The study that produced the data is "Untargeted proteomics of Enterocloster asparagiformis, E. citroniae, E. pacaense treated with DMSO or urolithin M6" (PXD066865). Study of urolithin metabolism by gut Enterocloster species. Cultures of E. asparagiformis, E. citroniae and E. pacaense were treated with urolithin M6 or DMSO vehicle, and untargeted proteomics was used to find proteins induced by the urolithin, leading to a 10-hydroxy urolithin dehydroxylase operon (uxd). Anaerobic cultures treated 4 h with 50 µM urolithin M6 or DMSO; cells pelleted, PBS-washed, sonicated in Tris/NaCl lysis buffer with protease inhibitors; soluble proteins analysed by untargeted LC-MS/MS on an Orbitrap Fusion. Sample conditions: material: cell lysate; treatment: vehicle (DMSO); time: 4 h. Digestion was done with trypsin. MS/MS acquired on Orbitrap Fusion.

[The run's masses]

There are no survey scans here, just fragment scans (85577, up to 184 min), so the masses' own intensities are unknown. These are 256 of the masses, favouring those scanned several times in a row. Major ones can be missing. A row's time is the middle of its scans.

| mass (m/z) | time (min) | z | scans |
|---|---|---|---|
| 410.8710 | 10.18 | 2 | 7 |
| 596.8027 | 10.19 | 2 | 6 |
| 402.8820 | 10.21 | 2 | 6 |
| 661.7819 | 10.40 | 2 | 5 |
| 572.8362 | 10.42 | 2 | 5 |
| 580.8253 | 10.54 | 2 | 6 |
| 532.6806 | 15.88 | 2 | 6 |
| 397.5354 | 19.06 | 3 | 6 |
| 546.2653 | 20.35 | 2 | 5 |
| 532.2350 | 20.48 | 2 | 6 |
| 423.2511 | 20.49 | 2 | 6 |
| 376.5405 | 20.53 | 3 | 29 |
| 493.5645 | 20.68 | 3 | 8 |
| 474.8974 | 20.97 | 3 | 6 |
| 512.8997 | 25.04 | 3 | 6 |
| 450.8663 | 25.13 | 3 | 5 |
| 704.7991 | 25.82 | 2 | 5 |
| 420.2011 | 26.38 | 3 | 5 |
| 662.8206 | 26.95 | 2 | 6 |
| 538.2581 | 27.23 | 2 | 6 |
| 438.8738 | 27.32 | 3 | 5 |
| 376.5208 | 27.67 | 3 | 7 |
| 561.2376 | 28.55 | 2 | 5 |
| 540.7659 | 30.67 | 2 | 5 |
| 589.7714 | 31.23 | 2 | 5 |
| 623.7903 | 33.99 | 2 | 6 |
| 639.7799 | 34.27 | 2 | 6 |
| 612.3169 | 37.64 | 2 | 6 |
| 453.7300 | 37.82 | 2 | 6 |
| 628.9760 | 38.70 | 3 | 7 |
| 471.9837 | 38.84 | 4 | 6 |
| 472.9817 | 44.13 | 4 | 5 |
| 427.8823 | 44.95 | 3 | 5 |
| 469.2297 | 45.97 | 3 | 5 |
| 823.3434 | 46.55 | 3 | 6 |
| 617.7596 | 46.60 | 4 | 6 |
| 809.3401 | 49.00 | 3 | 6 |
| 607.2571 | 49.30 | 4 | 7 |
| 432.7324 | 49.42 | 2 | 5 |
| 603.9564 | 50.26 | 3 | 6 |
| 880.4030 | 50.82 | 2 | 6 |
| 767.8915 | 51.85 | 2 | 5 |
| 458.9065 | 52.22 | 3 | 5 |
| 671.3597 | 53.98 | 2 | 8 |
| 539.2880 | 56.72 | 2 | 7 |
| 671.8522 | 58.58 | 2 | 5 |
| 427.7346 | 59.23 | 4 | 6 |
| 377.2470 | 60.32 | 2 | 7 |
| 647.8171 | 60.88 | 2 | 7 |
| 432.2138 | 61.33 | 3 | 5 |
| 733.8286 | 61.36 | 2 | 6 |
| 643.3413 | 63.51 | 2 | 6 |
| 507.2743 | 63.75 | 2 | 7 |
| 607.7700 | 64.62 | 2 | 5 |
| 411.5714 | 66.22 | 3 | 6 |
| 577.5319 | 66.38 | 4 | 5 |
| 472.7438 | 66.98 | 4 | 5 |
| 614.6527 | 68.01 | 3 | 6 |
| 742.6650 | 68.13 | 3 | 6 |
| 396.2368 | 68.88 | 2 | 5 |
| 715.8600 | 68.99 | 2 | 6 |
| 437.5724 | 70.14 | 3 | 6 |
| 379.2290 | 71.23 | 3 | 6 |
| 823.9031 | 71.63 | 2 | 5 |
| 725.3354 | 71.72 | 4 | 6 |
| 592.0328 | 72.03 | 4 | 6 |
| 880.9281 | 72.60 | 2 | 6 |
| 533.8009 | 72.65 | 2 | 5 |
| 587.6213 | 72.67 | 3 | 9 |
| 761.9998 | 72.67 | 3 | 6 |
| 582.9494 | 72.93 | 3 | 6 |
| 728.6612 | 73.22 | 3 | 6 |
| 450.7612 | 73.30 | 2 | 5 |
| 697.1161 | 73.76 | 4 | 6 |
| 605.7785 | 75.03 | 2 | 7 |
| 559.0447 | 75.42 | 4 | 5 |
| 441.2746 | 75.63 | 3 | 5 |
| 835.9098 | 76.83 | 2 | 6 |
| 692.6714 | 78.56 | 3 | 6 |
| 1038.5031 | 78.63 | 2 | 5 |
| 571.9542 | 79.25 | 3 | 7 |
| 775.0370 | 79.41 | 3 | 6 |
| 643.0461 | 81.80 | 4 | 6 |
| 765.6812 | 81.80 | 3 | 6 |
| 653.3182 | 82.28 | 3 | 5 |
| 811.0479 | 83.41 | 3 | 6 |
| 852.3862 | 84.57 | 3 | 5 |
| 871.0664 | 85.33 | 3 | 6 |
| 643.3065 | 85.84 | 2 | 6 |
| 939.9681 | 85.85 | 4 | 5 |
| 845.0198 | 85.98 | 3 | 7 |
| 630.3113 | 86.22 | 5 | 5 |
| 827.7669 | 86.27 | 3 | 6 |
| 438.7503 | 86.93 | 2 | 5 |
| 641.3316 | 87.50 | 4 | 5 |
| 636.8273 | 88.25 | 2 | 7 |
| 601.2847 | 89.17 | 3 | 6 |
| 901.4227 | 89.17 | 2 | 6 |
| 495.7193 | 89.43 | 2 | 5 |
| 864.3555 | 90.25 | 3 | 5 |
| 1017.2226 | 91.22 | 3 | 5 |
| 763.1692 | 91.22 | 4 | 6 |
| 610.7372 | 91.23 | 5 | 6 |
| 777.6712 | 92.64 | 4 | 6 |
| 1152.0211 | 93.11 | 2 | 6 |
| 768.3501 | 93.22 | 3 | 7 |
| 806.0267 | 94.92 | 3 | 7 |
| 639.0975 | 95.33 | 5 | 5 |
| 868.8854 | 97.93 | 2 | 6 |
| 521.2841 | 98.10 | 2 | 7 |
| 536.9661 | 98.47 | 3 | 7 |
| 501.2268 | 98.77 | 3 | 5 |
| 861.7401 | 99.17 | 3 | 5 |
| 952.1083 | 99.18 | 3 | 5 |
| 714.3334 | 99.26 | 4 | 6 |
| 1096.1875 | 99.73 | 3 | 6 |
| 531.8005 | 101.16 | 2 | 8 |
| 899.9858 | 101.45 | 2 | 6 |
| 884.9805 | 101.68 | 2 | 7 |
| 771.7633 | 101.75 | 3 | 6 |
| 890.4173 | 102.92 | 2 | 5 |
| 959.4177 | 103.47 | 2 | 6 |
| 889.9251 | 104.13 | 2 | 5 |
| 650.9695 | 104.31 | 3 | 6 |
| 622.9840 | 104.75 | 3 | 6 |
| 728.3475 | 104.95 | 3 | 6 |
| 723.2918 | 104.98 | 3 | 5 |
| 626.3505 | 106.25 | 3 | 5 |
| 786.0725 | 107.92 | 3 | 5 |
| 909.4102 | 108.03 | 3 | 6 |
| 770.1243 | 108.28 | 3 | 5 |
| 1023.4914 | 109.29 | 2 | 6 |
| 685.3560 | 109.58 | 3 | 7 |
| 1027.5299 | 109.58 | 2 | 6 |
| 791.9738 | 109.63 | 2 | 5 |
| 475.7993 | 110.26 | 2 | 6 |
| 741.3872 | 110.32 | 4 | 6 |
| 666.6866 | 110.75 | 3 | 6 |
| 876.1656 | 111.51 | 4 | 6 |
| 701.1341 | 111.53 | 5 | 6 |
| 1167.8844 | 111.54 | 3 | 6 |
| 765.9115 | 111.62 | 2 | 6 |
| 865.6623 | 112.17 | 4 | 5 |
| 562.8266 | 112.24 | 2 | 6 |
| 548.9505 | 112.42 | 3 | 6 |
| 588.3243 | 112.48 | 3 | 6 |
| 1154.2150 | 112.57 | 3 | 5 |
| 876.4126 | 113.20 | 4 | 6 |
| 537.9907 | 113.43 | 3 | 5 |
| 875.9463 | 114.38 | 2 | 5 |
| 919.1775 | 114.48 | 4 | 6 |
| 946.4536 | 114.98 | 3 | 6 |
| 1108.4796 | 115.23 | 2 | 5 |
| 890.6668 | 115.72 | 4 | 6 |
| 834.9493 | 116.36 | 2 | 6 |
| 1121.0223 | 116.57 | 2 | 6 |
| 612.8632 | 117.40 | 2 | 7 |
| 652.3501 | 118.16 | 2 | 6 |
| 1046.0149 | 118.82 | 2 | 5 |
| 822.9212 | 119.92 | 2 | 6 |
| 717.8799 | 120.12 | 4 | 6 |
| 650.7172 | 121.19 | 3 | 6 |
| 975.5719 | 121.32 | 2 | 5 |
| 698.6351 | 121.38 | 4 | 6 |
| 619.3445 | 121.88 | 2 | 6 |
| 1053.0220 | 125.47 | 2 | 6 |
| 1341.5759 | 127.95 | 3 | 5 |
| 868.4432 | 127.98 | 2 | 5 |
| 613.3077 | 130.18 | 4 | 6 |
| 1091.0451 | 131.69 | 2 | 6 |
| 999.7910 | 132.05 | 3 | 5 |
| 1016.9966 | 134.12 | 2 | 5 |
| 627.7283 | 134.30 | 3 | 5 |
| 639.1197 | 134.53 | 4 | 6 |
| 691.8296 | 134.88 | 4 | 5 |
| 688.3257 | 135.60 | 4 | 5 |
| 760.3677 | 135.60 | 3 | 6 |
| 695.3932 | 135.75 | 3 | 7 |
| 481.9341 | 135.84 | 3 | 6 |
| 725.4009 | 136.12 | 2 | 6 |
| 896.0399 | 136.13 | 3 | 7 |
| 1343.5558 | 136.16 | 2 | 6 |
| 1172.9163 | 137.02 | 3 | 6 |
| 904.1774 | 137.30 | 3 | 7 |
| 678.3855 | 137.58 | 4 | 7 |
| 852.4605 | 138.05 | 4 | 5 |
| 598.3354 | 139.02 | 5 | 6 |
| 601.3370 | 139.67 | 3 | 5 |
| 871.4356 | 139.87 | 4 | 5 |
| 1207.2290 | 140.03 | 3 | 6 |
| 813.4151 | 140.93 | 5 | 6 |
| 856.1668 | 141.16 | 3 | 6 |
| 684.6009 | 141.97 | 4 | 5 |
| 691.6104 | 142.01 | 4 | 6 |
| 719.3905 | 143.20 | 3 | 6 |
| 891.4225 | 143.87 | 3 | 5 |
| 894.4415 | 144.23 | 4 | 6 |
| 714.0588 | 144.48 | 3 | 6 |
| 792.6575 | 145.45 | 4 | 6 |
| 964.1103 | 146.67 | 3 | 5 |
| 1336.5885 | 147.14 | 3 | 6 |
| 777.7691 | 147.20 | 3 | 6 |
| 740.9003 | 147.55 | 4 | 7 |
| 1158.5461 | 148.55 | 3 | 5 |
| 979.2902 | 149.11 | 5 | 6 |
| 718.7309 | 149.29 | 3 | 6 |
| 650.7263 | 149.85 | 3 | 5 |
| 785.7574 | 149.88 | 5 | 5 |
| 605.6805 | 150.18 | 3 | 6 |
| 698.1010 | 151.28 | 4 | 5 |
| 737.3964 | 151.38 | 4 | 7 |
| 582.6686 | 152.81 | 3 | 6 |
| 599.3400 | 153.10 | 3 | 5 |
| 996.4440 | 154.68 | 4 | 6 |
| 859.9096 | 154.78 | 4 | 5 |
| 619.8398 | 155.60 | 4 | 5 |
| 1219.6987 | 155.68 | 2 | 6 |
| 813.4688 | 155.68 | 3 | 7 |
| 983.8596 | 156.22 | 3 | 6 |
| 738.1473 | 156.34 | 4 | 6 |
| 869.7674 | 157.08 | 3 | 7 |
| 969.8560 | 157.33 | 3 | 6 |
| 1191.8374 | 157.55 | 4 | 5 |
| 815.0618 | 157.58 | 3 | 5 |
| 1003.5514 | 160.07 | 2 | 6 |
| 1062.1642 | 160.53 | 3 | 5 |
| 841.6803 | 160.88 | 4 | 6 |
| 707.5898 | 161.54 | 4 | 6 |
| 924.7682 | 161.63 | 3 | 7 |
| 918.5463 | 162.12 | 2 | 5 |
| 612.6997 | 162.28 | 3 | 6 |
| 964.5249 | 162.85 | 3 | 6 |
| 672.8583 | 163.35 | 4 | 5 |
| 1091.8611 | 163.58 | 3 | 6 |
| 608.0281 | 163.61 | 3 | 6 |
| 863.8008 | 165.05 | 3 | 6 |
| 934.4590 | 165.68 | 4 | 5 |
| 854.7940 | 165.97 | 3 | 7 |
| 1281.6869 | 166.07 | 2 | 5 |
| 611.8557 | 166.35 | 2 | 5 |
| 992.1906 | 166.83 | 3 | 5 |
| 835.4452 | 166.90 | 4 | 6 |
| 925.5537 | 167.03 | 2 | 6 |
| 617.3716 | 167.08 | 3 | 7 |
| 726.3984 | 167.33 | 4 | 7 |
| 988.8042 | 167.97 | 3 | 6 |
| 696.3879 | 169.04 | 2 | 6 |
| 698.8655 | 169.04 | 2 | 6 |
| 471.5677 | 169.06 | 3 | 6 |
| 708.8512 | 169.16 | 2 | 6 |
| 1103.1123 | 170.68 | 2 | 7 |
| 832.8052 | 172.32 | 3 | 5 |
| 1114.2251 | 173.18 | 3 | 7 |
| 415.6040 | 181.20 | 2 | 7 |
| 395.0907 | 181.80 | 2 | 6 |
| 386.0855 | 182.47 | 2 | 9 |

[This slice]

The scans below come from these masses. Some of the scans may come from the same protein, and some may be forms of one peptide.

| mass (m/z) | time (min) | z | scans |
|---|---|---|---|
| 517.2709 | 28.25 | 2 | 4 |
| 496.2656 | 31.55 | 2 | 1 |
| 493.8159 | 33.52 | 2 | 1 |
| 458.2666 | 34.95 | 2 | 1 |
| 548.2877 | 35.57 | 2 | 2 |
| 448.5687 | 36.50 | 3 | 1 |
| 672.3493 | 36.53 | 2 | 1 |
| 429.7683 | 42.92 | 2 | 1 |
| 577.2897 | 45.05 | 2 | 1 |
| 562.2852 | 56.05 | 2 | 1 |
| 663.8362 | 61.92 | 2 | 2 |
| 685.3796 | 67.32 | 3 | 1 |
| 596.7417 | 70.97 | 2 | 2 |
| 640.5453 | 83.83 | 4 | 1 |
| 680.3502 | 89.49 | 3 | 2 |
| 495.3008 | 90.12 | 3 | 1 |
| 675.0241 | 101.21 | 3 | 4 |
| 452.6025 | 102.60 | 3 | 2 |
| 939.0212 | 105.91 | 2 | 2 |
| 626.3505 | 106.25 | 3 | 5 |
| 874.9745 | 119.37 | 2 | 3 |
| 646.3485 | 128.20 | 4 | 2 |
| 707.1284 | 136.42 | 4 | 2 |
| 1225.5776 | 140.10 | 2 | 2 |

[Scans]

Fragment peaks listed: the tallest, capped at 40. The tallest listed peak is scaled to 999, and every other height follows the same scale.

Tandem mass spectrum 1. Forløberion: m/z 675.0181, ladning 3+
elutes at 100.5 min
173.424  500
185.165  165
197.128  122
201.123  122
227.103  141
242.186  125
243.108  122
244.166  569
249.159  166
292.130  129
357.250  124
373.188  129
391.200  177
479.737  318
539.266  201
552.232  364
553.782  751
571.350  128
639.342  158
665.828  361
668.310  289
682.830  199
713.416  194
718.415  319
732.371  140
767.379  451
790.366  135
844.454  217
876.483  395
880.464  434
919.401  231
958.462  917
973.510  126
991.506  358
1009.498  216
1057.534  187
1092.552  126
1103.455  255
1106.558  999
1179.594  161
Proposed sequence: LKQIETMSTDGTFDVLPK
Confidence: 0.99
Labelled peaks:
* 242.19 = b2
* 244.17 = y2
* 357.25 = y3
* 571.35 = y5
* 713.42 = b6
* 718.42 = y6
* 844.45 = b7
* 876.48 = y8
* 973.51 = y9-H2O
* 991.51 = y9
* 1092.55 = y10
* 1179.59 = y11

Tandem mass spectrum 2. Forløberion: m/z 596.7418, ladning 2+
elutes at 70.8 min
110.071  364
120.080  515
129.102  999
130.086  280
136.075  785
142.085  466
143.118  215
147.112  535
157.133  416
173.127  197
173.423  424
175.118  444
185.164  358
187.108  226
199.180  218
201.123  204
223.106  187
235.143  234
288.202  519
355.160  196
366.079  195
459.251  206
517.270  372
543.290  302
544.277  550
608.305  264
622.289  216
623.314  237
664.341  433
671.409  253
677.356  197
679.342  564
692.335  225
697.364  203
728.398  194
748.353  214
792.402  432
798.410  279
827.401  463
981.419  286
Proposed sequence: C[+58.0055]GM[+15.9949]YFVNER
Confidence: 0.90
Labelled peaks:
* 120.08 = F immonium
* 136.08 = Y immonium
* 175.12 = y1
* 366.08 = b3
* 517.27 = y4
* 664.34 = y5
* 827.40 = y6

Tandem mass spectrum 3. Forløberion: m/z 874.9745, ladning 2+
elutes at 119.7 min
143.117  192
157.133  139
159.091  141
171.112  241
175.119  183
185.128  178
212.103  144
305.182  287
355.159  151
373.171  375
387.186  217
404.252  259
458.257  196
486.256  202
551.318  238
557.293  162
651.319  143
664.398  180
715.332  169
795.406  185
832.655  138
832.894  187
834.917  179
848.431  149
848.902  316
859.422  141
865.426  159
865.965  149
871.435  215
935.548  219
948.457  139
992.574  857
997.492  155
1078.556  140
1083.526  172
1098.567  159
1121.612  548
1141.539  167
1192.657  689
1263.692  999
Proposed sequence: AVSDIAAEGGTILFVGTK
Confidence: 0.99
Labelled peaks:
* 143.12 = a2
* 157.13 = int. IA-CO
* 171.11 = b2
* 185.13 = int. IA
* 305.18 = y3
* 355.16 = b4-H2O
* 373.17 = b4
* 387.19 = int. SDIA
* 404.25 = y4
* 458.26 = a5
* 486.26 = b5
* 551.32 = y5
* 557.29 = b6
* 664.40 = y6
* 865.97 = p-H2O^2
* 935.55 = y9
* 992.57 = y10
* 1121.61 = y11
* 1192.66 = y12
* 1263.69 = y13

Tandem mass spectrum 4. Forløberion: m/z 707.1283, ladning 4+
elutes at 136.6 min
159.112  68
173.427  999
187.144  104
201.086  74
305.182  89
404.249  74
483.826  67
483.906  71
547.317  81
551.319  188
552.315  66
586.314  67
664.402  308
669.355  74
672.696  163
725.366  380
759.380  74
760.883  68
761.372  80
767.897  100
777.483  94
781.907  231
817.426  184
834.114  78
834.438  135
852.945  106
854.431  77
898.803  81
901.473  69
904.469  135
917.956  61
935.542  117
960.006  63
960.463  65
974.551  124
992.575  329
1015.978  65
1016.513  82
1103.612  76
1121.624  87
Compared with scan 3, the neutral mass is about 1076.55 Da heavier. Recurring here: scan 3's y3, y4, y5, y6, y9, y10 and y11.
Proposed sequence: SVGKVDEAYKAVSDIAAEGGTILFVGTK
Confidence: 0.90
Labelled peaks:
* 159.11 = a2
* 201.09 = int. EA
* 305.18 = y3
* 404.25 = y4
* 483.91 = b14^3
* 551.32 = y5
* 552.32 = y11-H2O^2
* 586.31 = b6
* 664.40 = y6
* 725.37 = b14^2
* 777.48 = y7
* 781.91 = b15^2
* 817.43 = b16^2
* 852.95 = b17^2
* 935.54 = y9
* 992.58 = y10
* 1103.61 = y11-H2O
* 1121.62 = y11

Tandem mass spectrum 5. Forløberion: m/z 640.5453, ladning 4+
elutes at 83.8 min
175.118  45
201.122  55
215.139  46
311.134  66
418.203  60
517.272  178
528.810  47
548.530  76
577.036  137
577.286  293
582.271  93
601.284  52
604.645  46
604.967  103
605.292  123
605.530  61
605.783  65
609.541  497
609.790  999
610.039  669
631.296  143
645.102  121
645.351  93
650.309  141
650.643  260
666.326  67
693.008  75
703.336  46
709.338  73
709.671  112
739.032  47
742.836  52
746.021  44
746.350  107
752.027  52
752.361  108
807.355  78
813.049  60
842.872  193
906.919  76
Proposed sequence: none found

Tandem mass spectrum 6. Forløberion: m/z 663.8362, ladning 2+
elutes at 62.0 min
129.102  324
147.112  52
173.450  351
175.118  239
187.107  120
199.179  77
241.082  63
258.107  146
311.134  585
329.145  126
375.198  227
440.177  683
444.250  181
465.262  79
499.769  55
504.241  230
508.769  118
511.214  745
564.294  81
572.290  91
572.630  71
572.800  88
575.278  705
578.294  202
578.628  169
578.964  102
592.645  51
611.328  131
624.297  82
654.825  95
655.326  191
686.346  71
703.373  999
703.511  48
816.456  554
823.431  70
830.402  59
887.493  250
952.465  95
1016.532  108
Proposed sequence: [Gln->pyro-Glu]-QAQEAIKAEAER
Confidence: 0.99
Labelled peaks:
* 175.12 = y1
* 258.11 = int. QE
* 311.13 = b3
* 329.15 = int. AQE
* 375.20 = y3
* 440.18 = b4
* 444.25 = y8^2
* 499.77 = y9-H2O^2
* 504.24 = y4
* 508.77 = y9^2
* 511.21 = b5
* 572.80 = y10^2
* 575.28 = y5
* 624.30 = b6
* 654.83 = p-H2O^2
* 655.33 = p-NH3^2
* 686.35 = y6-NH3
* 703.37 = y6
* 816.46 = y7
* 823.43 = b8
* 887.49 = y8
* 952.47 = b9
* 1016.53 = y9

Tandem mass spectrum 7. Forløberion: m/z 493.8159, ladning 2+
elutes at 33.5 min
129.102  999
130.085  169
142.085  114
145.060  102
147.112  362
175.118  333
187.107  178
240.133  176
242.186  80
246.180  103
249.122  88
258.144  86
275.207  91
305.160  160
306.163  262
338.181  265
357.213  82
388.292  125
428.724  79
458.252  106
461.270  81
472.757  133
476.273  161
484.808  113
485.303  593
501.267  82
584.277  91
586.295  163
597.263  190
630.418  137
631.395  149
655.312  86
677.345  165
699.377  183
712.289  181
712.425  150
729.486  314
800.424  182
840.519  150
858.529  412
Proposed sequence: KEVIELKK
Confidence: 0.99
Labelled peaks:
* 129.10 = y1-H2O
* 130.09 = y1-NH3
* 147.11 = y1
* 240.13 = b2-H2O
* 258.14 = b2
* 275.21 = y2
* 357.21 = b3
* 388.29 = y3
* 484.81 = p-H2O^2
* 485.30 = p-NH3^2
* 630.42 = y5
* 712.43 = b6
* 729.49 = y6
* 840.52 = b7
* 858.53 = y7

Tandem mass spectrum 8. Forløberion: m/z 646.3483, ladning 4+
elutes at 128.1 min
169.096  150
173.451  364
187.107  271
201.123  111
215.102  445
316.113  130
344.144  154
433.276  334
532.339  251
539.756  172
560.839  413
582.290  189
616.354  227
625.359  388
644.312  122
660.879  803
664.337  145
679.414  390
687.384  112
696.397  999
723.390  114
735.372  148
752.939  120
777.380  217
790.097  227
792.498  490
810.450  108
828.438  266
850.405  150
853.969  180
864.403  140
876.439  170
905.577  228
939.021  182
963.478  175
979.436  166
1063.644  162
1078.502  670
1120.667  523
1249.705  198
Proposed sequence: VDEAYKAVSDIAAEGGTILFVGTKK
Confidence: 0.99
Labelled peaks:
* 187.11 = a2
* 215.10 = b2
* 316.11 = int. DEA
* 344.14 = b3
* 433.28 = y4
* 532.34 = y5
* 539.76 = b10^2
* 560.84 = y11^2
* 616.35 = y12-H2O^2
* 625.36 = y12^2
* 660.88 = y13^2
* 679.41 = y6
* 687.38 = y14-H2O^2
* 696.40 = y14^2
* 752.94 = y15^2
* 777.38 = b7
* 790.10 = y23^3
* 792.50 = y7
* 810.45 = y16^2
* 828.44 = y24^3
* 853.97 = y17^2
* 876.44 = b8
* 905.58 = y8
* 939.02 = y19^2
* 963.48 = b9
* 1063.64 = y10
* 1078.50 = b10
* 1120.67 = y11
* 1249.71 = y12

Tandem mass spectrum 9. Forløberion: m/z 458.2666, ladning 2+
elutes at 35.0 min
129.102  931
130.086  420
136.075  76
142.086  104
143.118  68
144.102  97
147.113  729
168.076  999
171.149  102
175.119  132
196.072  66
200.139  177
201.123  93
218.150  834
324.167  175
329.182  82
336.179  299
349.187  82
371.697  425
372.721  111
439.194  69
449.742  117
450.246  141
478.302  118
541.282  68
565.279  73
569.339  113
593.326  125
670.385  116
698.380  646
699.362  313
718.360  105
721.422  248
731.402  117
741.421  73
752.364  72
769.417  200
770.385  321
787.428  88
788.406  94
Proposed sequence: KQAQEIAK
Confidence: 0.30
Next best: KAQQEAIK (prob. 0.25); KQAQEAIK (prob. 0.15)
Labelled peaks (top candidate):
* 129.10 = y1-H2O
* 130.09 = y1-NH3
* 147.11 = y1
* 200.14 = y2-H2O
* 201.12 = y2-NH3
* 218.15 = y2
* 670.39 = a6
* 698.38 = b6
* 741.42 = a7
* 769.42 = b7
* 787.43 = y7

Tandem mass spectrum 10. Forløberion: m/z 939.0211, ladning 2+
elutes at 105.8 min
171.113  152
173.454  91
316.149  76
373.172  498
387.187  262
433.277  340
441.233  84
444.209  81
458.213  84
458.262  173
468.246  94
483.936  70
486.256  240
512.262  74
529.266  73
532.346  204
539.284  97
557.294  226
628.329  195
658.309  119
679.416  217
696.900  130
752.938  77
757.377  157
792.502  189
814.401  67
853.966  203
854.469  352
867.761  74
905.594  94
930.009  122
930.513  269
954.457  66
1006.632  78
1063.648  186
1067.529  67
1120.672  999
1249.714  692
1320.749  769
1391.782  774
Against scan 3, this peptide measures about 128.09 Da heavier. The peaks in common include that scan's b2, b4, b5 and b6. Shifted by that mass: scan 3's y3 to 433.28 (y4 here), y4 to 532.35 (y5 here), y5 to 679.42 (y6 here), y6 to 792.50 (y7 here), y9 to 1063.65 (y10 here).
Proposed sequence: AVSDIAAEGGTILFVGTKK
Confidence: 0.99
Labelled peaks:
* 171.11 = b2
* 316.15 = int. SDI
* 373.17 = b4
* 387.19 = int. SDIA
* 433.28 = y4
* 458.26 = a5
* 468.25 = b5-H2O
* 486.26 = b5
* 532.35 = y5
* 539.28 = b6-H2O
* 557.29 = b6
* 628.33 = b7
* 679.42 = y6
* 752.94 = y15^2
* 757.38 = b8
* 792.50 = y7
* 814.40 = b9
* 853.97 = y17^2
* 854.47 = y17^2 iso1
* 905.59 = y8
* 930.01 = p-H2O^2
* 930.51 = p-NH3^2
* 954.46 = b11-H2O
* 1006.63 = y9
* 1063.65 = y10
* 1067.53 = b12-H2O
* 1120.67 = y11
* 1249.71 = y12
* 1320.75 = y13
* 1391.78 = y14

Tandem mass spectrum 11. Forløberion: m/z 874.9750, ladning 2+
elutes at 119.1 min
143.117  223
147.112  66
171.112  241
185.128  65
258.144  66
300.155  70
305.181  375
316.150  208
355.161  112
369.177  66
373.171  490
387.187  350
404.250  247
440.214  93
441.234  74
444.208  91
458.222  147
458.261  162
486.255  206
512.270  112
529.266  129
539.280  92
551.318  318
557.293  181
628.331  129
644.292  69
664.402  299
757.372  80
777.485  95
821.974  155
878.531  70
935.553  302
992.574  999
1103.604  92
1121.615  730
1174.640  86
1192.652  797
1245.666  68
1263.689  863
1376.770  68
Same precursor as scan 3. The peaks in common include scan 3's y4, y5, y6, y9, y10, y11, y12 and y13.
Proposed sequence: AVSDIAAEGGTILFVGTK
Confidence: 0.99
Labelled peaks:
* 143.12 = a2
* 147.11 = y1
* 171.11 = b2
* 185.13 = int. IA
* 258.14 = b3
* 300.16 = int. DIA
* 305.18 = y3
* 316.15 = int. SDI
* 355.16 = b4-H2O
* 373.17 = b4
* 387.19 = int. SDIA
* 404.25 = y4
* 458.26 = a5
* 486.26 = b5
* 539.28 = b6-H2O
* 551.32 = y5
* 557.29 = b6
* 628.33 = b7
* 664.40 = y6
* 757.37 = b8
* 777.49 = y7
* 878.53 = y8
* 935.55 = y9
* 992.57 = y10
* 1103.60 = y11-H2O
* 1121.62 = y11
* 1174.64 = y12-H2O
* 1192.65 = y12
* 1263.69 = y13
* 1376.77 = y14

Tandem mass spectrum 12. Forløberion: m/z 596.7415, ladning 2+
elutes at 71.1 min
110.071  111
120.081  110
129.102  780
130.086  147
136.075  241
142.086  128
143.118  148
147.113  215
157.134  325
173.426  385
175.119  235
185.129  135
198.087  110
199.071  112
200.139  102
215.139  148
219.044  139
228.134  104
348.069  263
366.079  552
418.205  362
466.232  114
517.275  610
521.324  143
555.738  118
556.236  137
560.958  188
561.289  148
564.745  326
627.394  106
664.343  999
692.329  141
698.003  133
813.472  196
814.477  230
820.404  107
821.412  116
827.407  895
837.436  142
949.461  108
Same precursor as scan 2 and at about the same time. Recurring here: that scan's b3, y1, y4, y5 and y6.
Proposed sequence: C[+58.0055]GM[+15.9949]YFVNER
Confidence: 0.90
Labelled peaks:
* 120.08 = F immonium
* 136.08 = Y immonium
* 175.12 = y1
* 219.04 = b2
* 348.07 = b3-H2O
* 366.08 = b3
* 418.21 = y3
* 517.28 = y4
* 564.75 = p-CH4SO^2
* 664.34 = y5
* 827.41 = y6

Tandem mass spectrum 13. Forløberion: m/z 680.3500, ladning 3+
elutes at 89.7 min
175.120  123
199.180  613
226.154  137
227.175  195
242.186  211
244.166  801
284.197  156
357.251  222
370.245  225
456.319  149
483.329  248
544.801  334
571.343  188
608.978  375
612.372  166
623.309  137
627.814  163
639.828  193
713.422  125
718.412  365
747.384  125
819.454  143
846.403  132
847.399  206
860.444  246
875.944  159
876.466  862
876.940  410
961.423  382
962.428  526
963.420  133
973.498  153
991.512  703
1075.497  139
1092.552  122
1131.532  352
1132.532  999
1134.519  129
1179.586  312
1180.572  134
Relative to scan 1, the neutral mass is about 16.00 Da heavier. Shared peaks include scan 1's y2, y3, y5, y6, y8, y9, y10 and y11. Shifted by that mass: scan 1's b7 to 860.44.
Proposed sequence: LKQIETM[Oxidation]STDGTFDVLPK
Confidence: 0.99
Labelled peaks:
* 226.15 = y2-H2O
* 242.19 = b2
* 244.17 = y2
* 357.25 = y3
* 370.25 = b3
* 456.32 = y4
* 483.33 = b4
* 571.34 = y5
* 612.37 = b5
* 713.42 = b6
* 718.41 = y6
* 819.45 = y7
* 860.44 = b7
* 876.47 = y8
* 973.50 = y9-H2O
* 991.51 = y9
* 1092.55 = y10
* 1179.59 = y11

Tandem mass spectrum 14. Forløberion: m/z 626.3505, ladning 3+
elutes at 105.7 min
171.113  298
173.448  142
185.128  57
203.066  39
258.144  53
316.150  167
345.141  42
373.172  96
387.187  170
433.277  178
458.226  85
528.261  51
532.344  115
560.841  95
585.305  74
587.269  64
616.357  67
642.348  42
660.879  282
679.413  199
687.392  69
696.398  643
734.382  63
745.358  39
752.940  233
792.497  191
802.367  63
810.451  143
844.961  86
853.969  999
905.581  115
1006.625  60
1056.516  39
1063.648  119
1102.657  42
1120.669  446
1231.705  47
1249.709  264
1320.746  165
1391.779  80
Same neutral mass as scan 10, at another charge and at about the same time. Shared peaks include that scan's y9, y10, y11, y12, y13, y14, y15^2 and y17^2.
Proposed sequence: AVSDIAAEGGTILFVGTKK
Confidence: 0.99
Labelled peaks:
* 171.11 = b2
* 185.13 = int. IA
* 203.07 = int. SD
* 258.14 = b3
* 316.15 = int. SDI
* 345.14 = int. EGGT
* 373.17 = b4
* 387.19 = int. SDIA
* 433.28 = y4
* 532.34 = y5
* 560.84 = y11^2
* 616.36 = y12-H2O^2
* 660.88 = y13^2
* 679.41 = y6
* 687.39 = y14-H2O^2
* 696.40 = y14^2
* 752.94 = y15^2
* 792.50 = y7
* 810.45 = y16^2
* 844.96 = y17-H2O^2
* 853.97 = y17^2
* 905.58 = y8
* 1006.63 = y9
* 1063.65 = y10
* 1102.66 = y11-H2O
* 1120.67 = y11
* 1231.71 = y12-H2O
* 1249.71 = y12
* 1320.75 = y13
* 1391.78 = y14

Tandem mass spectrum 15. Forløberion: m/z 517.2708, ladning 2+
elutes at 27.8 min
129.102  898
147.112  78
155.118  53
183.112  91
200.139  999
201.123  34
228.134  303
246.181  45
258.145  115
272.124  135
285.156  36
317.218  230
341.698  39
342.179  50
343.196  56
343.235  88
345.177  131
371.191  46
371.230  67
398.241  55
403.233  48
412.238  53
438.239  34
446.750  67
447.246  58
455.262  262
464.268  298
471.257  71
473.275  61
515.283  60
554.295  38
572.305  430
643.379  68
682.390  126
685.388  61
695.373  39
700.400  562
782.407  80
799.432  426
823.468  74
Proposed sequence: no confident match

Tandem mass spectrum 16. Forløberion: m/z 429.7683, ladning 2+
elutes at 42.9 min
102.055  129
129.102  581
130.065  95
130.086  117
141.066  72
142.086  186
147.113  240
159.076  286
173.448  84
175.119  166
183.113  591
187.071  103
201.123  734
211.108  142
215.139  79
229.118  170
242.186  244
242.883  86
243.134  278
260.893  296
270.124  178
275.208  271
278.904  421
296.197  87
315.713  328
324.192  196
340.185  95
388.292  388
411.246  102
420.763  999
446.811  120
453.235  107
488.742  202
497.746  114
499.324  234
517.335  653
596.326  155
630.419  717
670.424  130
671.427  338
Relative to scan 7, the neutral mass is about 128.10 Da lighter. The peaks in common include scan 7's y1, y2, y3 and y5. Moved by the same mass: that scan's b3 to 229.12 (b2 here).
Proposed sequence: EVIELKK
Confidence: 0.90
Labelled peaks:
* 102.06 = a1
* 129.10 = y1-H2O
* 130.09 = y1-NH3
* 147.11 = y1
* 201.12 = a2
* 211.11 = b2-H2O
* 215.14 = int. IE-CO
* 229.12 = b2
* 242.19 = int. LK
* 243.13 = int. IE
* 275.21 = y2
* 315.71 = y5^2
* 324.19 = b3-H2O
* 388.29 = y3
* 420.76 = p-H2O^2
* 453.24 = b4-H2O
* 499.32 = y4-H2O
* 517.34 = y4
* 630.42 = y5

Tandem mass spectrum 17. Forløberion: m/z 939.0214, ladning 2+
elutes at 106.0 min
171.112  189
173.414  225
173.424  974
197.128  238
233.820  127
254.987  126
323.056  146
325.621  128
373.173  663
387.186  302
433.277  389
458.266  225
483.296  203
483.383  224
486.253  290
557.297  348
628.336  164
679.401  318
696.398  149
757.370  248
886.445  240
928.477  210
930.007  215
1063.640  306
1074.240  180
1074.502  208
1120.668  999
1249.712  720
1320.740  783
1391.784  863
Same precursor as scan 10 and at about the same time. Recurring here: scan 10's b8, y4, y6, y10, y11, y12, y13 and y14.
Proposed sequence: AVSDIAAEGGTILFVGTKK
Confidence: 0.99
Labelled peaks:
* 171.11 = b2
* 373.17 = b4
* 387.19 = int. SDIA
* 433.28 = y4
* 486.25 = b5
* 557.30 = b6
* 628.34 = b7
* 679.40 = y6
* 696.40 = y14^2
* 757.37 = b8
* 930.01 = p-H2O^2
* 1063.64 = y10
* 1120.67 = y11
* 1249.71 = y12
* 1320.74 = y13
* 1391.78 = y14

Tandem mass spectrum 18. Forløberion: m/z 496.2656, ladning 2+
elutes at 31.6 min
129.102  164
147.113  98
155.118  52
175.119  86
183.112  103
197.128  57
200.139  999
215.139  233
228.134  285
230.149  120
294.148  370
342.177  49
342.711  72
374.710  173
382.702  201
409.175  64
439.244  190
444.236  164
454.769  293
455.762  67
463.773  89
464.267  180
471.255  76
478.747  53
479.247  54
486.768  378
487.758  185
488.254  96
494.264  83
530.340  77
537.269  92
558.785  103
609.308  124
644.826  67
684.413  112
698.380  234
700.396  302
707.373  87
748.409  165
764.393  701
Proposed sequence: NLGGIKDM[Oxidation]K
Confidence: 0.99
Labelled peaks:
* 129.10 = y1-H2O
* 147.11 = y1
* 200.14 = a2
* 228.13 = b2
* 230.15 = y2-CH4SO
* 294.15 = y2
* 342.18 = b4
* 382.70 = y7^2
* 409.18 = y3
* 439.24 = y8^2
* 464.27 = p-CH4SO^2
* 537.27 = y4
* 698.38 = b7
* 700.40 = y7-CH4SO
* 707.37 = y6
* 764.39 = y7

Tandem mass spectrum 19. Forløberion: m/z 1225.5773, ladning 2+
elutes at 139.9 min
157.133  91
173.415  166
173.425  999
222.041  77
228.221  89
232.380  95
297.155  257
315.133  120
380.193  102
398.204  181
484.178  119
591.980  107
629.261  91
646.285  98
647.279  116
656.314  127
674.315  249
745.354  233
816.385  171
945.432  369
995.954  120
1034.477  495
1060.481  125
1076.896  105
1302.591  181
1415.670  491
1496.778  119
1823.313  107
Proposed sequence: QGEVLEGAM[Oxidation]ELEIPAQTFEAAEA with an M+1 precursor
Confidence: 0.60
Labelled peaks:
* 297.16 = int. PAQ
* 315.13 = b3
* 398.20 = int. PAQT
* 656.31 = b6
* 674.32 = int. PAQTFE
* 1034.48 = y10
* 1060.48 = b10
* 1302.59 = b12
* 1415.67 = b13

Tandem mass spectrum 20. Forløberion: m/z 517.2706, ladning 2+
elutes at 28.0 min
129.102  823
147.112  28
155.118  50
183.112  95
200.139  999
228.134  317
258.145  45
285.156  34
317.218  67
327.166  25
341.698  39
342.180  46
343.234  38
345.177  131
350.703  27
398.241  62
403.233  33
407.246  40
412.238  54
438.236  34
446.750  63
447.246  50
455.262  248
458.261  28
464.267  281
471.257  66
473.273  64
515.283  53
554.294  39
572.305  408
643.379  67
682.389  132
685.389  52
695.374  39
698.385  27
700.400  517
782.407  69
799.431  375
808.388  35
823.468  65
Proposed sequence: unknown

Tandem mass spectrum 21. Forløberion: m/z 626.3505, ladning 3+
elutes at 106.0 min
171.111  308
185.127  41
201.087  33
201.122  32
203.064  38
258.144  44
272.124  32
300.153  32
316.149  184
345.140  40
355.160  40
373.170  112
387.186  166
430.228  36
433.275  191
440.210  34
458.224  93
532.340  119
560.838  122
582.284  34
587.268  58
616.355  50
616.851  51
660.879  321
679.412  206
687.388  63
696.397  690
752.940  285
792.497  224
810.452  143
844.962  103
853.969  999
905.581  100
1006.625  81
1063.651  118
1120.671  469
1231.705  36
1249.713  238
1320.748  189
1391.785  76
The same precursor as scan 14 and at about the same time. Shared peaks include scan 14's y12, y13, y13^2, y14, y14^2, y15^2, y16^2 and y17^2.
Proposed sequence: AVSDIAAEGGTILFVGTKK
Confidence: 0.99
Labelled peaks:
* 171.11 = b2
* 185.13 = int. IA
* 201.09 = int. AE
* 203.06 = int. SD
* 258.14 = b3
* 272.12 = int. AAE
* 300.15 = int. DIA
* 316.15 = int. SDI
* 345.14 = int. EGGT
* 355.16 = b4-H2O
* 373.17 = b4
* 387.19 = int. SDIA
* 433.28 = y4
* 532.34 = y5
* 560.84 = y11^2
* 616.36 = y12-H2O^2
* 616.85 = y12-NH3^2
* 660.88 = y13^2
* 679.41 = y6
* 687.39 = y14-H2O^2
* 696.40 = y14^2
* 752.94 = y15^2
* 792.50 = y7
* 810.45 = y16^2
* 844.96 = y17-H2O^2
* 853.97 = y17^2
* 905.58 = y8
* 1006.63 = y9
* 1063.65 = y10
* 1120.67 = y11
* 1231.71 = y12-H2O
* 1249.71 = y12
* 1320.75 = y13
* 1391.79 = y14

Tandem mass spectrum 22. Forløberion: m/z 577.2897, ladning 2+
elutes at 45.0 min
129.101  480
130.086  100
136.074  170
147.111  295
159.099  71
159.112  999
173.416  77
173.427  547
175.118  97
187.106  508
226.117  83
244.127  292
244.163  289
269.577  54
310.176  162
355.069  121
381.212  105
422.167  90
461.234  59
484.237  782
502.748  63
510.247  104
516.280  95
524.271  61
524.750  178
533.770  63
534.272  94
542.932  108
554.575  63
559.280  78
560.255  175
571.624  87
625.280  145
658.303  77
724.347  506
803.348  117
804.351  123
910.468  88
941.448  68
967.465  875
Proposed sequence: SVGK[Carboxymethyl]VDEAYK
Confidence: 0.75
Labelled peaks:
* 129.10 = y1-H2O
* 130.09 = y1-NH3
* 136.07 = Y immonium
* 147.11 = y1
* 159.11 = a2
* 187.11 = b2
* 226.12 = b3-H2O
* 244.13 = b3
* 310.18 = y2
* 381.21 = y3
* 484.24 = y8^2
* 510.25 = y4
* 533.77 = y9^2
* 625.28 = y5
* 724.35 = y6
* 967.47 = y8

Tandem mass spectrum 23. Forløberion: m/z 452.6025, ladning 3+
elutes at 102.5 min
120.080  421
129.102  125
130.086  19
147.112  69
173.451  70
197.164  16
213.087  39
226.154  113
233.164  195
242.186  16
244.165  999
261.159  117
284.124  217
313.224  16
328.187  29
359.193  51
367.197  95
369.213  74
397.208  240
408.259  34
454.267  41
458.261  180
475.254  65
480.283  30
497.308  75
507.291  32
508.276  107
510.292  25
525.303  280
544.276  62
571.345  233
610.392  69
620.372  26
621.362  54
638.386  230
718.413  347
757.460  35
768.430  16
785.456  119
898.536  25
Proposed sequence: KLPDAIFIVDPK
Confidence: 0.99
Labelled peaks:
* 120.08 = F immonium
* 129.10 = y1-H2O
* 130.09 = y1-NH3
* 147.11 = y1
* 213.09 = int. PD
* 226.15 = y2-H2O
* 233.16 = int. IF-CO
* 242.19 = b2
* 244.17 = y2
* 261.16 = int. IF
* 284.12 = int. PDA
* 328.19 = int. IVD
* 359.19 = y3
* 397.21 = int. LPDA
* 454.27 = b4
* 458.26 = y4
* 475.25 = int. FIVD
* 497.31 = a5
* 507.29 = b5-H2O
* 508.28 = b5-NH3
* 525.30 = b5
* 544.28 = int. PDAIF
* 571.35 = y5
* 610.39 = a6
* 620.37 = b6-H2O
* 621.36 = b6-NH3
* 638.39 = b6
* 718.41 = y6
* 757.46 = a7
* 768.43 = b7-NH3
* 785.46 = b7
* 898.54 = b8

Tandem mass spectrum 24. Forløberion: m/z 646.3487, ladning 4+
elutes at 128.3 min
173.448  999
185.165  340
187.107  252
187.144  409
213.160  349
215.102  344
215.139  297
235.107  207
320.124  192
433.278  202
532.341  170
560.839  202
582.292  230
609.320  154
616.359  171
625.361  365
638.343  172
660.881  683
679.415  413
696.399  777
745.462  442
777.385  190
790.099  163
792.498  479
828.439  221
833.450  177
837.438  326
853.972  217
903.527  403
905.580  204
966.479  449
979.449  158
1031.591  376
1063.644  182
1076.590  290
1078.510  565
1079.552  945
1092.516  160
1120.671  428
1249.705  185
The same precursor as scan 8 and at about the same time. Recurring here: that scan's y11^2, y12, y12^2, y13^2, y14^2, y17^2, y23^3 and y24^3.
Proposed sequence: VDEAYKAVSDIAAEGGTILFVGTKK
Confidence: 0.99
Labelled peaks:
* 187.11 = a2
* 187.14 = int. TI-CO
* 215.10 = b2
* 215.14 = int. TI
* 235.11 = int. AY
* 433.28 = y4
* 532.34 = y5
* 560.84 = y11^2
* 616.36 = y12-H2O^2
* 625.36 = y12^2
* 660.88 = y13^2
* 679.42 = y6
* 696.40 = y14^2
* 777.39 = b7
* 790.10 = y23^3
* 792.50 = y7
* 828.44 = y24^3
* 853.97 = y17^2
* 905.58 = y8
* 1063.64 = y10
* 1078.51 = b10
* 1120.67 = y11
* 1249.71 = y12

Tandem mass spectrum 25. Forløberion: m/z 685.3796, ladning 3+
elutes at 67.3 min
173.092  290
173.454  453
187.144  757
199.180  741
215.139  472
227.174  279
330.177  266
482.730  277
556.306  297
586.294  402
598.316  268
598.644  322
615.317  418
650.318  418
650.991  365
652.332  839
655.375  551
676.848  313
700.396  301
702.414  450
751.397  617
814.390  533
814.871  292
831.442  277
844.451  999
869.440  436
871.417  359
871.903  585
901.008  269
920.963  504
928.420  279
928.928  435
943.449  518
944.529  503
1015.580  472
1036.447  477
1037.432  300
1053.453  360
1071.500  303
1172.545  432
Proposed sequence: KQEVAVQQQALEAEINKK
Confidence: 0.90
Labelled peaks:
* 556.31 = b5
* 655.38 = b6
* 702.41 = y6
* 831.44 = y7
* 944.53 = y8
* 1015.58 = y9

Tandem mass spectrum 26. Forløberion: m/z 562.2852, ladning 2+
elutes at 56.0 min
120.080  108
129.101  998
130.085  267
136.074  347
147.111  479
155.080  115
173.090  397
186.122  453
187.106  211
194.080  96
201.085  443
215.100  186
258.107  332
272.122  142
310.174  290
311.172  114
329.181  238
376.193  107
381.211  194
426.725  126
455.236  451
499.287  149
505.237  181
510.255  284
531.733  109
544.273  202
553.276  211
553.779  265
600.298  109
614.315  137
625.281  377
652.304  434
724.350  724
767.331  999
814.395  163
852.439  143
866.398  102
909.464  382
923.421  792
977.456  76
Proposed sequence: [Formyl]-SVGKVDEAYK
Confidence: 0.45
Next best: S[Formyl]VGKVDEAYK (prob. 0.40)
Labelled peaks (top candidate):
* 129.10 = y1-H2O
* 130.09 = y1-NH3
* 136.07 = Y immonium
* 147.11 = y1
* 173.09 = int. EA-CO
* 186.12 = int. GK
* 187.11 = a2
* 201.09 = int. EA
* 215.10 = b2
* 272.12 = b3
* 310.17 = y2
* 381.21 = y3
* 426.73 = y7^2
* 455.24 = y8^2
* 499.29 = b5
* 510.26 = y4
* 553.28 = p-H2O^2
* 553.78 = p-NH3^2
* 614.32 = b6
* 625.28 = y5
* 724.35 = y6
* 814.40 = b8
* 852.44 = y7
* 909.46 = y8
* 977.46 = b9

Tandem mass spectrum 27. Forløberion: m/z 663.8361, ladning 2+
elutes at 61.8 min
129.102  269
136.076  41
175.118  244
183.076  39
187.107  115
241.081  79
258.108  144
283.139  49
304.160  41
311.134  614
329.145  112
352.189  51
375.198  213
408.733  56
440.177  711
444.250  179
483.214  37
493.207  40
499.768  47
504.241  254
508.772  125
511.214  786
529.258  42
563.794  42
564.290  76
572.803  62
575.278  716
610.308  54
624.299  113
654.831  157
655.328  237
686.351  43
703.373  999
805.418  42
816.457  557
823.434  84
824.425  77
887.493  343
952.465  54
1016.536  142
The same precursor as scan 6 and at about the same time. The peaks in common include that scan's y5, y6, y7, y8, y8^2, y9, y9^2 and y10^2.
Proposed sequence: [Gln->pyro-Glu]-QAQEAIKAEAER
Confidence: 0.99
Labelled peaks:
* 175.12 = y1
* 183.08 = b2
* 258.11 = int. QE
* 283.14 = a3
* 304.16 = y2
* 311.13 = b3
* 329.15 = int. AQE
* 352.19 = y6^2
* 375.20 = y3
* 408.73 = y7^2
* 440.18 = b4
* 444.25 = y8^2
* 493.21 = b5-H2O
* 499.77 = y9-H2O^2
* 504.24 = y4
* 508.77 = y9^2
* 511.21 = b5
* 563.79 = y10-H2O^2
* 564.29 = y10-NH3^2
* 572.80 = y10^2
* 575.28 = y5
* 624.30 = b6
* 654.83 = p-H2O^2
* 655.33 = p-NH3^2
* 686.35 = y6-NH3
* 703.37 = y6
* 805.42 = b8-H2O
* 816.46 = y7
* 823.43 = b8
* 887.49 = y8
* 952.47 = b9
* 1016.54 = y9

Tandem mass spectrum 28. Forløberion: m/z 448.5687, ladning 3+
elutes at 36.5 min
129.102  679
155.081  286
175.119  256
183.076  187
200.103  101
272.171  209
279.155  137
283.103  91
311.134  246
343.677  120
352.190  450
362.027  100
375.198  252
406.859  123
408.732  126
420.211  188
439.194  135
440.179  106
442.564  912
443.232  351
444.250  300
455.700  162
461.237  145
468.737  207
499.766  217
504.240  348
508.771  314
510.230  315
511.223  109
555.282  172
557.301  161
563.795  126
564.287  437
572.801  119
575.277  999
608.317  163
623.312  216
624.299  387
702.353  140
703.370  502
Against scan 6, the neutral mass is about 17.03 Da heavier. The peaks in common include scan 6's y1, y3, y4, y5, y6, y8^2, y9^2 and y10^2.
Proposed sequence: QAQEAIKAEAER
Confidence: 0.99
Labelled peaks:
* 175.12 = y1
* 183.08 = b2-NH3
* 200.10 = b2
* 311.13 = b3-NH3
* 343.68 = y6-NH3^2
* 352.19 = y6^2
* 375.20 = y3
* 408.73 = y7^2
* 439.19 = b4-H2O
* 440.18 = b4-NH3
* 442.56 = p-H2O^3
* 444.25 = y8^2
* 499.77 = y9-H2O^2
* 504.24 = y4
* 508.77 = y9^2
* 510.23 = b5-H2O
* 563.80 = y10-H2O^2
* 564.29 = y10-NH3^2
* 572.80 = y10^2
* 575.28 = y5
* 608.32 = y11^2
* 623.31 = b6-H2O
* 624.30 = b6-NH3
* 703.37 = y6

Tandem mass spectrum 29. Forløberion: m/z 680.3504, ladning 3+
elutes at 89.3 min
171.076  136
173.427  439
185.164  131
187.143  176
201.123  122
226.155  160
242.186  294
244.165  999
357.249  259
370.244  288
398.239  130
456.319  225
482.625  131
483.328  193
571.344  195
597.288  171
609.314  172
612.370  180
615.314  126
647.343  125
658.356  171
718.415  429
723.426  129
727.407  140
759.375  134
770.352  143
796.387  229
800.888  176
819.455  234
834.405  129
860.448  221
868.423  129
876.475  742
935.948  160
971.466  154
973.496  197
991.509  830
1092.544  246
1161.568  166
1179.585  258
The same precursor as scan 13 and at about the same time. Shared peaks include scan 13's y3, y4, y5, y6, y7, y8, y9 and y11.
Proposed sequence: LKQIETM[Oxidation]STDGTFDVLPK
Confidence: 0.99
Labelled peaks:
* 226.16 = y2-H2O
* 242.19 = b2
* 244.17 = y2
* 357.25 = y3
* 370.24 = b3
* 456.32 = y4
* 483.33 = b4
* 571.34 = y5
* 612.37 = b5
* 718.42 = y6
* 770.35 = y14-NH3^2
* 819.46 = y7
* 860.45 = b7
* 876.48 = y8
* 973.50 = y9-H2O
* 991.51 = y9
* 1161.57 = y11-H2O
* 1179.59 = y11

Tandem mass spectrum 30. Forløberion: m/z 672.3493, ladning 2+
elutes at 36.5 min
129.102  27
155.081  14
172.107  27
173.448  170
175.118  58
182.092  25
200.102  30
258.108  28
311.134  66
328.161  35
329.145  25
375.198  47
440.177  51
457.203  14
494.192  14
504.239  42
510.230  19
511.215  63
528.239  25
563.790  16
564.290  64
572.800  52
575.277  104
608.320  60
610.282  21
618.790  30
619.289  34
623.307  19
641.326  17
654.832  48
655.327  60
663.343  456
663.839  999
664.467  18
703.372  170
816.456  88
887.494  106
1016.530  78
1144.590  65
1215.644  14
Same neutral mass as scan 28, at another charge and at about the same time. The peaks in common include scan 28's b2, y1, y3, y4, y5, y6, y10^2 and y11^2.
Proposed sequence: QAQEAIKAEAER
Confidence: 0.99
Labelled peaks:
* 172.11 = a2
* 175.12 = y1
* 182.09 = b2-H2O
* 200.10 = b2
* 258.11 = int. QE
* 311.13 = b3-NH3
* 328.16 = b3
* 329.15 = int. AQE
* 375.20 = y3
* 440.18 = b4-NH3
* 457.20 = b4
* 504.24 = y4
* 510.23 = b5-H2O
* 511.22 = b5-NH3
* 528.24 = b5
* 563.79 = y10-H2O^2
* 564.29 = y10-NH3^2
* 572.80 = y10^2
* 575.28 = y5
* 608.32 = y11^2
* 623.31 = b6-H2O
* 641.33 = b6
* 663.34 = p-H2O^2
* 663.84 = p-NH3^2
* 703.37 = y6
* 816.46 = y7
* 887.49 = y8
* 1016.53 = y9
* 1144.59 = y10

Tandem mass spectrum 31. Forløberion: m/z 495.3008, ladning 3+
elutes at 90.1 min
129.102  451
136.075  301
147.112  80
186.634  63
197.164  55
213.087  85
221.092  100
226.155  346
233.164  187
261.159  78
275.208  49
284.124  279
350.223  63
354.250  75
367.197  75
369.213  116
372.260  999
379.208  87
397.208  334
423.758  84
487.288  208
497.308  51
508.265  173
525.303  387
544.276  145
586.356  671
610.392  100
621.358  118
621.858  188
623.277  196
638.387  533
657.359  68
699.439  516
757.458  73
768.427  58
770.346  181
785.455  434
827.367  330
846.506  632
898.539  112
Relative to scan 23, this peptide measures about 128.09 Da heavier. The peaks in common include scan 23's b5, b6, b7, b8 and y1. Shifted by that mass: that scan's y2 to 372.26 (y3 here), y3 to 487.29 (y4 here), y4 to 586.36 (y5 here), y5 to 699.44 (y6 here), y6 to 846.51 (y7 here).
Proposed sequence: KLPDAIFIVDPKK
Confidence: 0.99
Labelled peaks:
* 129.10 = y1-H2O
* 147.11 = y1
* 186.63 = y3^2
* 213.09 = int. PD
* 226.16 = int. PK
* 233.16 = int. IF-CO
* 261.16 = int. IF
* 275.21 = y2
* 284.12 = int. PDA
* 350.22 = y6^2
* 354.25 = y3-H2O
* 372.26 = y3
* 397.21 = int. LPDA
* 423.76 = y7^2
* 487.29 = y4
* 497.31 = a5
* 525.30 = b5
* 544.28 = int. PDAIF
* 586.36 = y5
* 610.39 = a6
* 621.36 = b6-NH3
* 621.86 = y11^2
* 638.39 = b6
* 657.36 = int. PDAIFI
* 699.44 = y6
* 757.46 = a7
* 768.43 = b7-NH3
* 785.46 = b7
* 846.51 = y7
* 898.54 = b8
Likely also present: YGFDEFGR, 2+, precursor 495.72. Ions: b2 221.09, y3 379.21, y5 623.28, y6 770.35, y7 827.37

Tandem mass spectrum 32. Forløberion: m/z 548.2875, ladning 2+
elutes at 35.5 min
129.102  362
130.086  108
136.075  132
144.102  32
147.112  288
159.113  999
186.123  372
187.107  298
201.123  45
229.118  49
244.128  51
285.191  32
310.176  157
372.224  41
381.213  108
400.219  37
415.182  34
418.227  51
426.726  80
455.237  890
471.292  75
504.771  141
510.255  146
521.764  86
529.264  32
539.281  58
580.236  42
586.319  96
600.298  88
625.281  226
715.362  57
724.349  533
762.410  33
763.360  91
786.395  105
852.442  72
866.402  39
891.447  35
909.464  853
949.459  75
Proposed sequence: SVGKVDEAYK
Confidence: 0.99
Labelled peaks:
* 129.10 = y1-H2O
* 130.09 = y1-NH3
* 136.08 = Y immonium
* 147.11 = y1
* 159.11 = a2
* 186.12 = int. GK
* 187.11 = b2
* 244.13 = b3
* 285.19 = int. VGK
* 310.18 = y2
* 372.22 = b4
* 381.21 = y3
* 400.22 = int. GKVD
* 415.18 = int. VDEA
* 426.73 = y7^2
* 455.24 = y8^2
* 471.29 = b5
* 504.77 = y9^2
* 510.26 = y4
* 539.28 = p-H2O^2
* 586.32 = b6
* 625.28 = y5
* 715.36 = b7
* 724.35 = y6
* 786.40 = b8
* 852.44 = y7
* 891.45 = y8-H2O
* 909.46 = y8
* 949.46 = b9

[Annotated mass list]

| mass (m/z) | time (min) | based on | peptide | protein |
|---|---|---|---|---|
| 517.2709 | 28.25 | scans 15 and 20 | no label | - |
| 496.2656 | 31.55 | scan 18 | NLGGIKDM[Oxidation]K | rpsB |
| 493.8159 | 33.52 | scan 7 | KEVIELKK | rpsB |
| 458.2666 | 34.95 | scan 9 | KQAQEIAK (only a guess) | - |
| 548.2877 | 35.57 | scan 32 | SVGKVDEAYK | rpsB |
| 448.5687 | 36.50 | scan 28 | QAQEAIKAEAER | rpsB |
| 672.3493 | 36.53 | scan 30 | QAQEAIKAEAER | rpsB |
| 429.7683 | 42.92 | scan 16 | EVIELKK | rpsB |
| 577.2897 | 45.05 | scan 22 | SVGK[Carboxymethyl]VDEAYK (uncertain) | rpsB, if the peptide is right |
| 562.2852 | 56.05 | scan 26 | [Formyl]-SVGKVDEAYK (site uncertain) | rpsB |
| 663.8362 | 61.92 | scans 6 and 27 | [Gln->pyro-Glu]-QAQEAIKAEAER | rpsB |
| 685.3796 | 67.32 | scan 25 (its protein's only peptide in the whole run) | KQEVAVQQQALEAEINKK | SPFH/Band 7/PHB domain protein (C0D6G1) (rests on one peptide) |
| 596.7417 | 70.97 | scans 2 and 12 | C[+58.0055]GM[+15.9949]YFVNER | rpsB |
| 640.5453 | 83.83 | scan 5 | no label | - |
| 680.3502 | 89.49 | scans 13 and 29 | LKQIETM[Oxidation]STDGTFDVLPK | rpsB |
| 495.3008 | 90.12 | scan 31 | KLPDAIFIVDPKK | rpsB |
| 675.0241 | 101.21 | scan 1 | LKQIETMSTDGTFDVLPK | rpsB |
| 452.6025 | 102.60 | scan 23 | KLPDAIFIVDPK | rpsB |
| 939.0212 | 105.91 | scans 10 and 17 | AVSDIAAEGGTILFVGTKK | rpsB |
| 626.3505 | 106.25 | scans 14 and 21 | AVSDIAAEGGTILFVGTKK | rpsB |
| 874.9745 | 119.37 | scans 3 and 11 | AVSDIAAEGGTILFVGTK | rpsB |
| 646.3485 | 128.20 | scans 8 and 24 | VDEAYKAVSDIAAEGGTILFVGTKK | rpsB |
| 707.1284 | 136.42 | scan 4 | SVGKVDEAYKAVSDIAAEGGTILFVGTK | rpsB |
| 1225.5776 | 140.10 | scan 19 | QGEVLEGAM[Oxidation]ELEIPAQTFEAAEA with an M+1 precursor (uncertain) | rpsB, if the peptide is right |

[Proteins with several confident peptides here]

- Scans 1, 2, 3, 4, 6, 7, 8, 10, 11, 12, 13, 14, 16, 17, 18, 21, 23, 24, 26, 27, 28, 29, 30, 31 and 32: 13 peptides of Small ribosomal subunit protein uS2 (rpsB, A0A3E2VI30, Enterocloster citroniae). These scans cover residues 46-95, 114-139 and 147-168 of its 248 residues. Scans 19 and 22 may belong here too.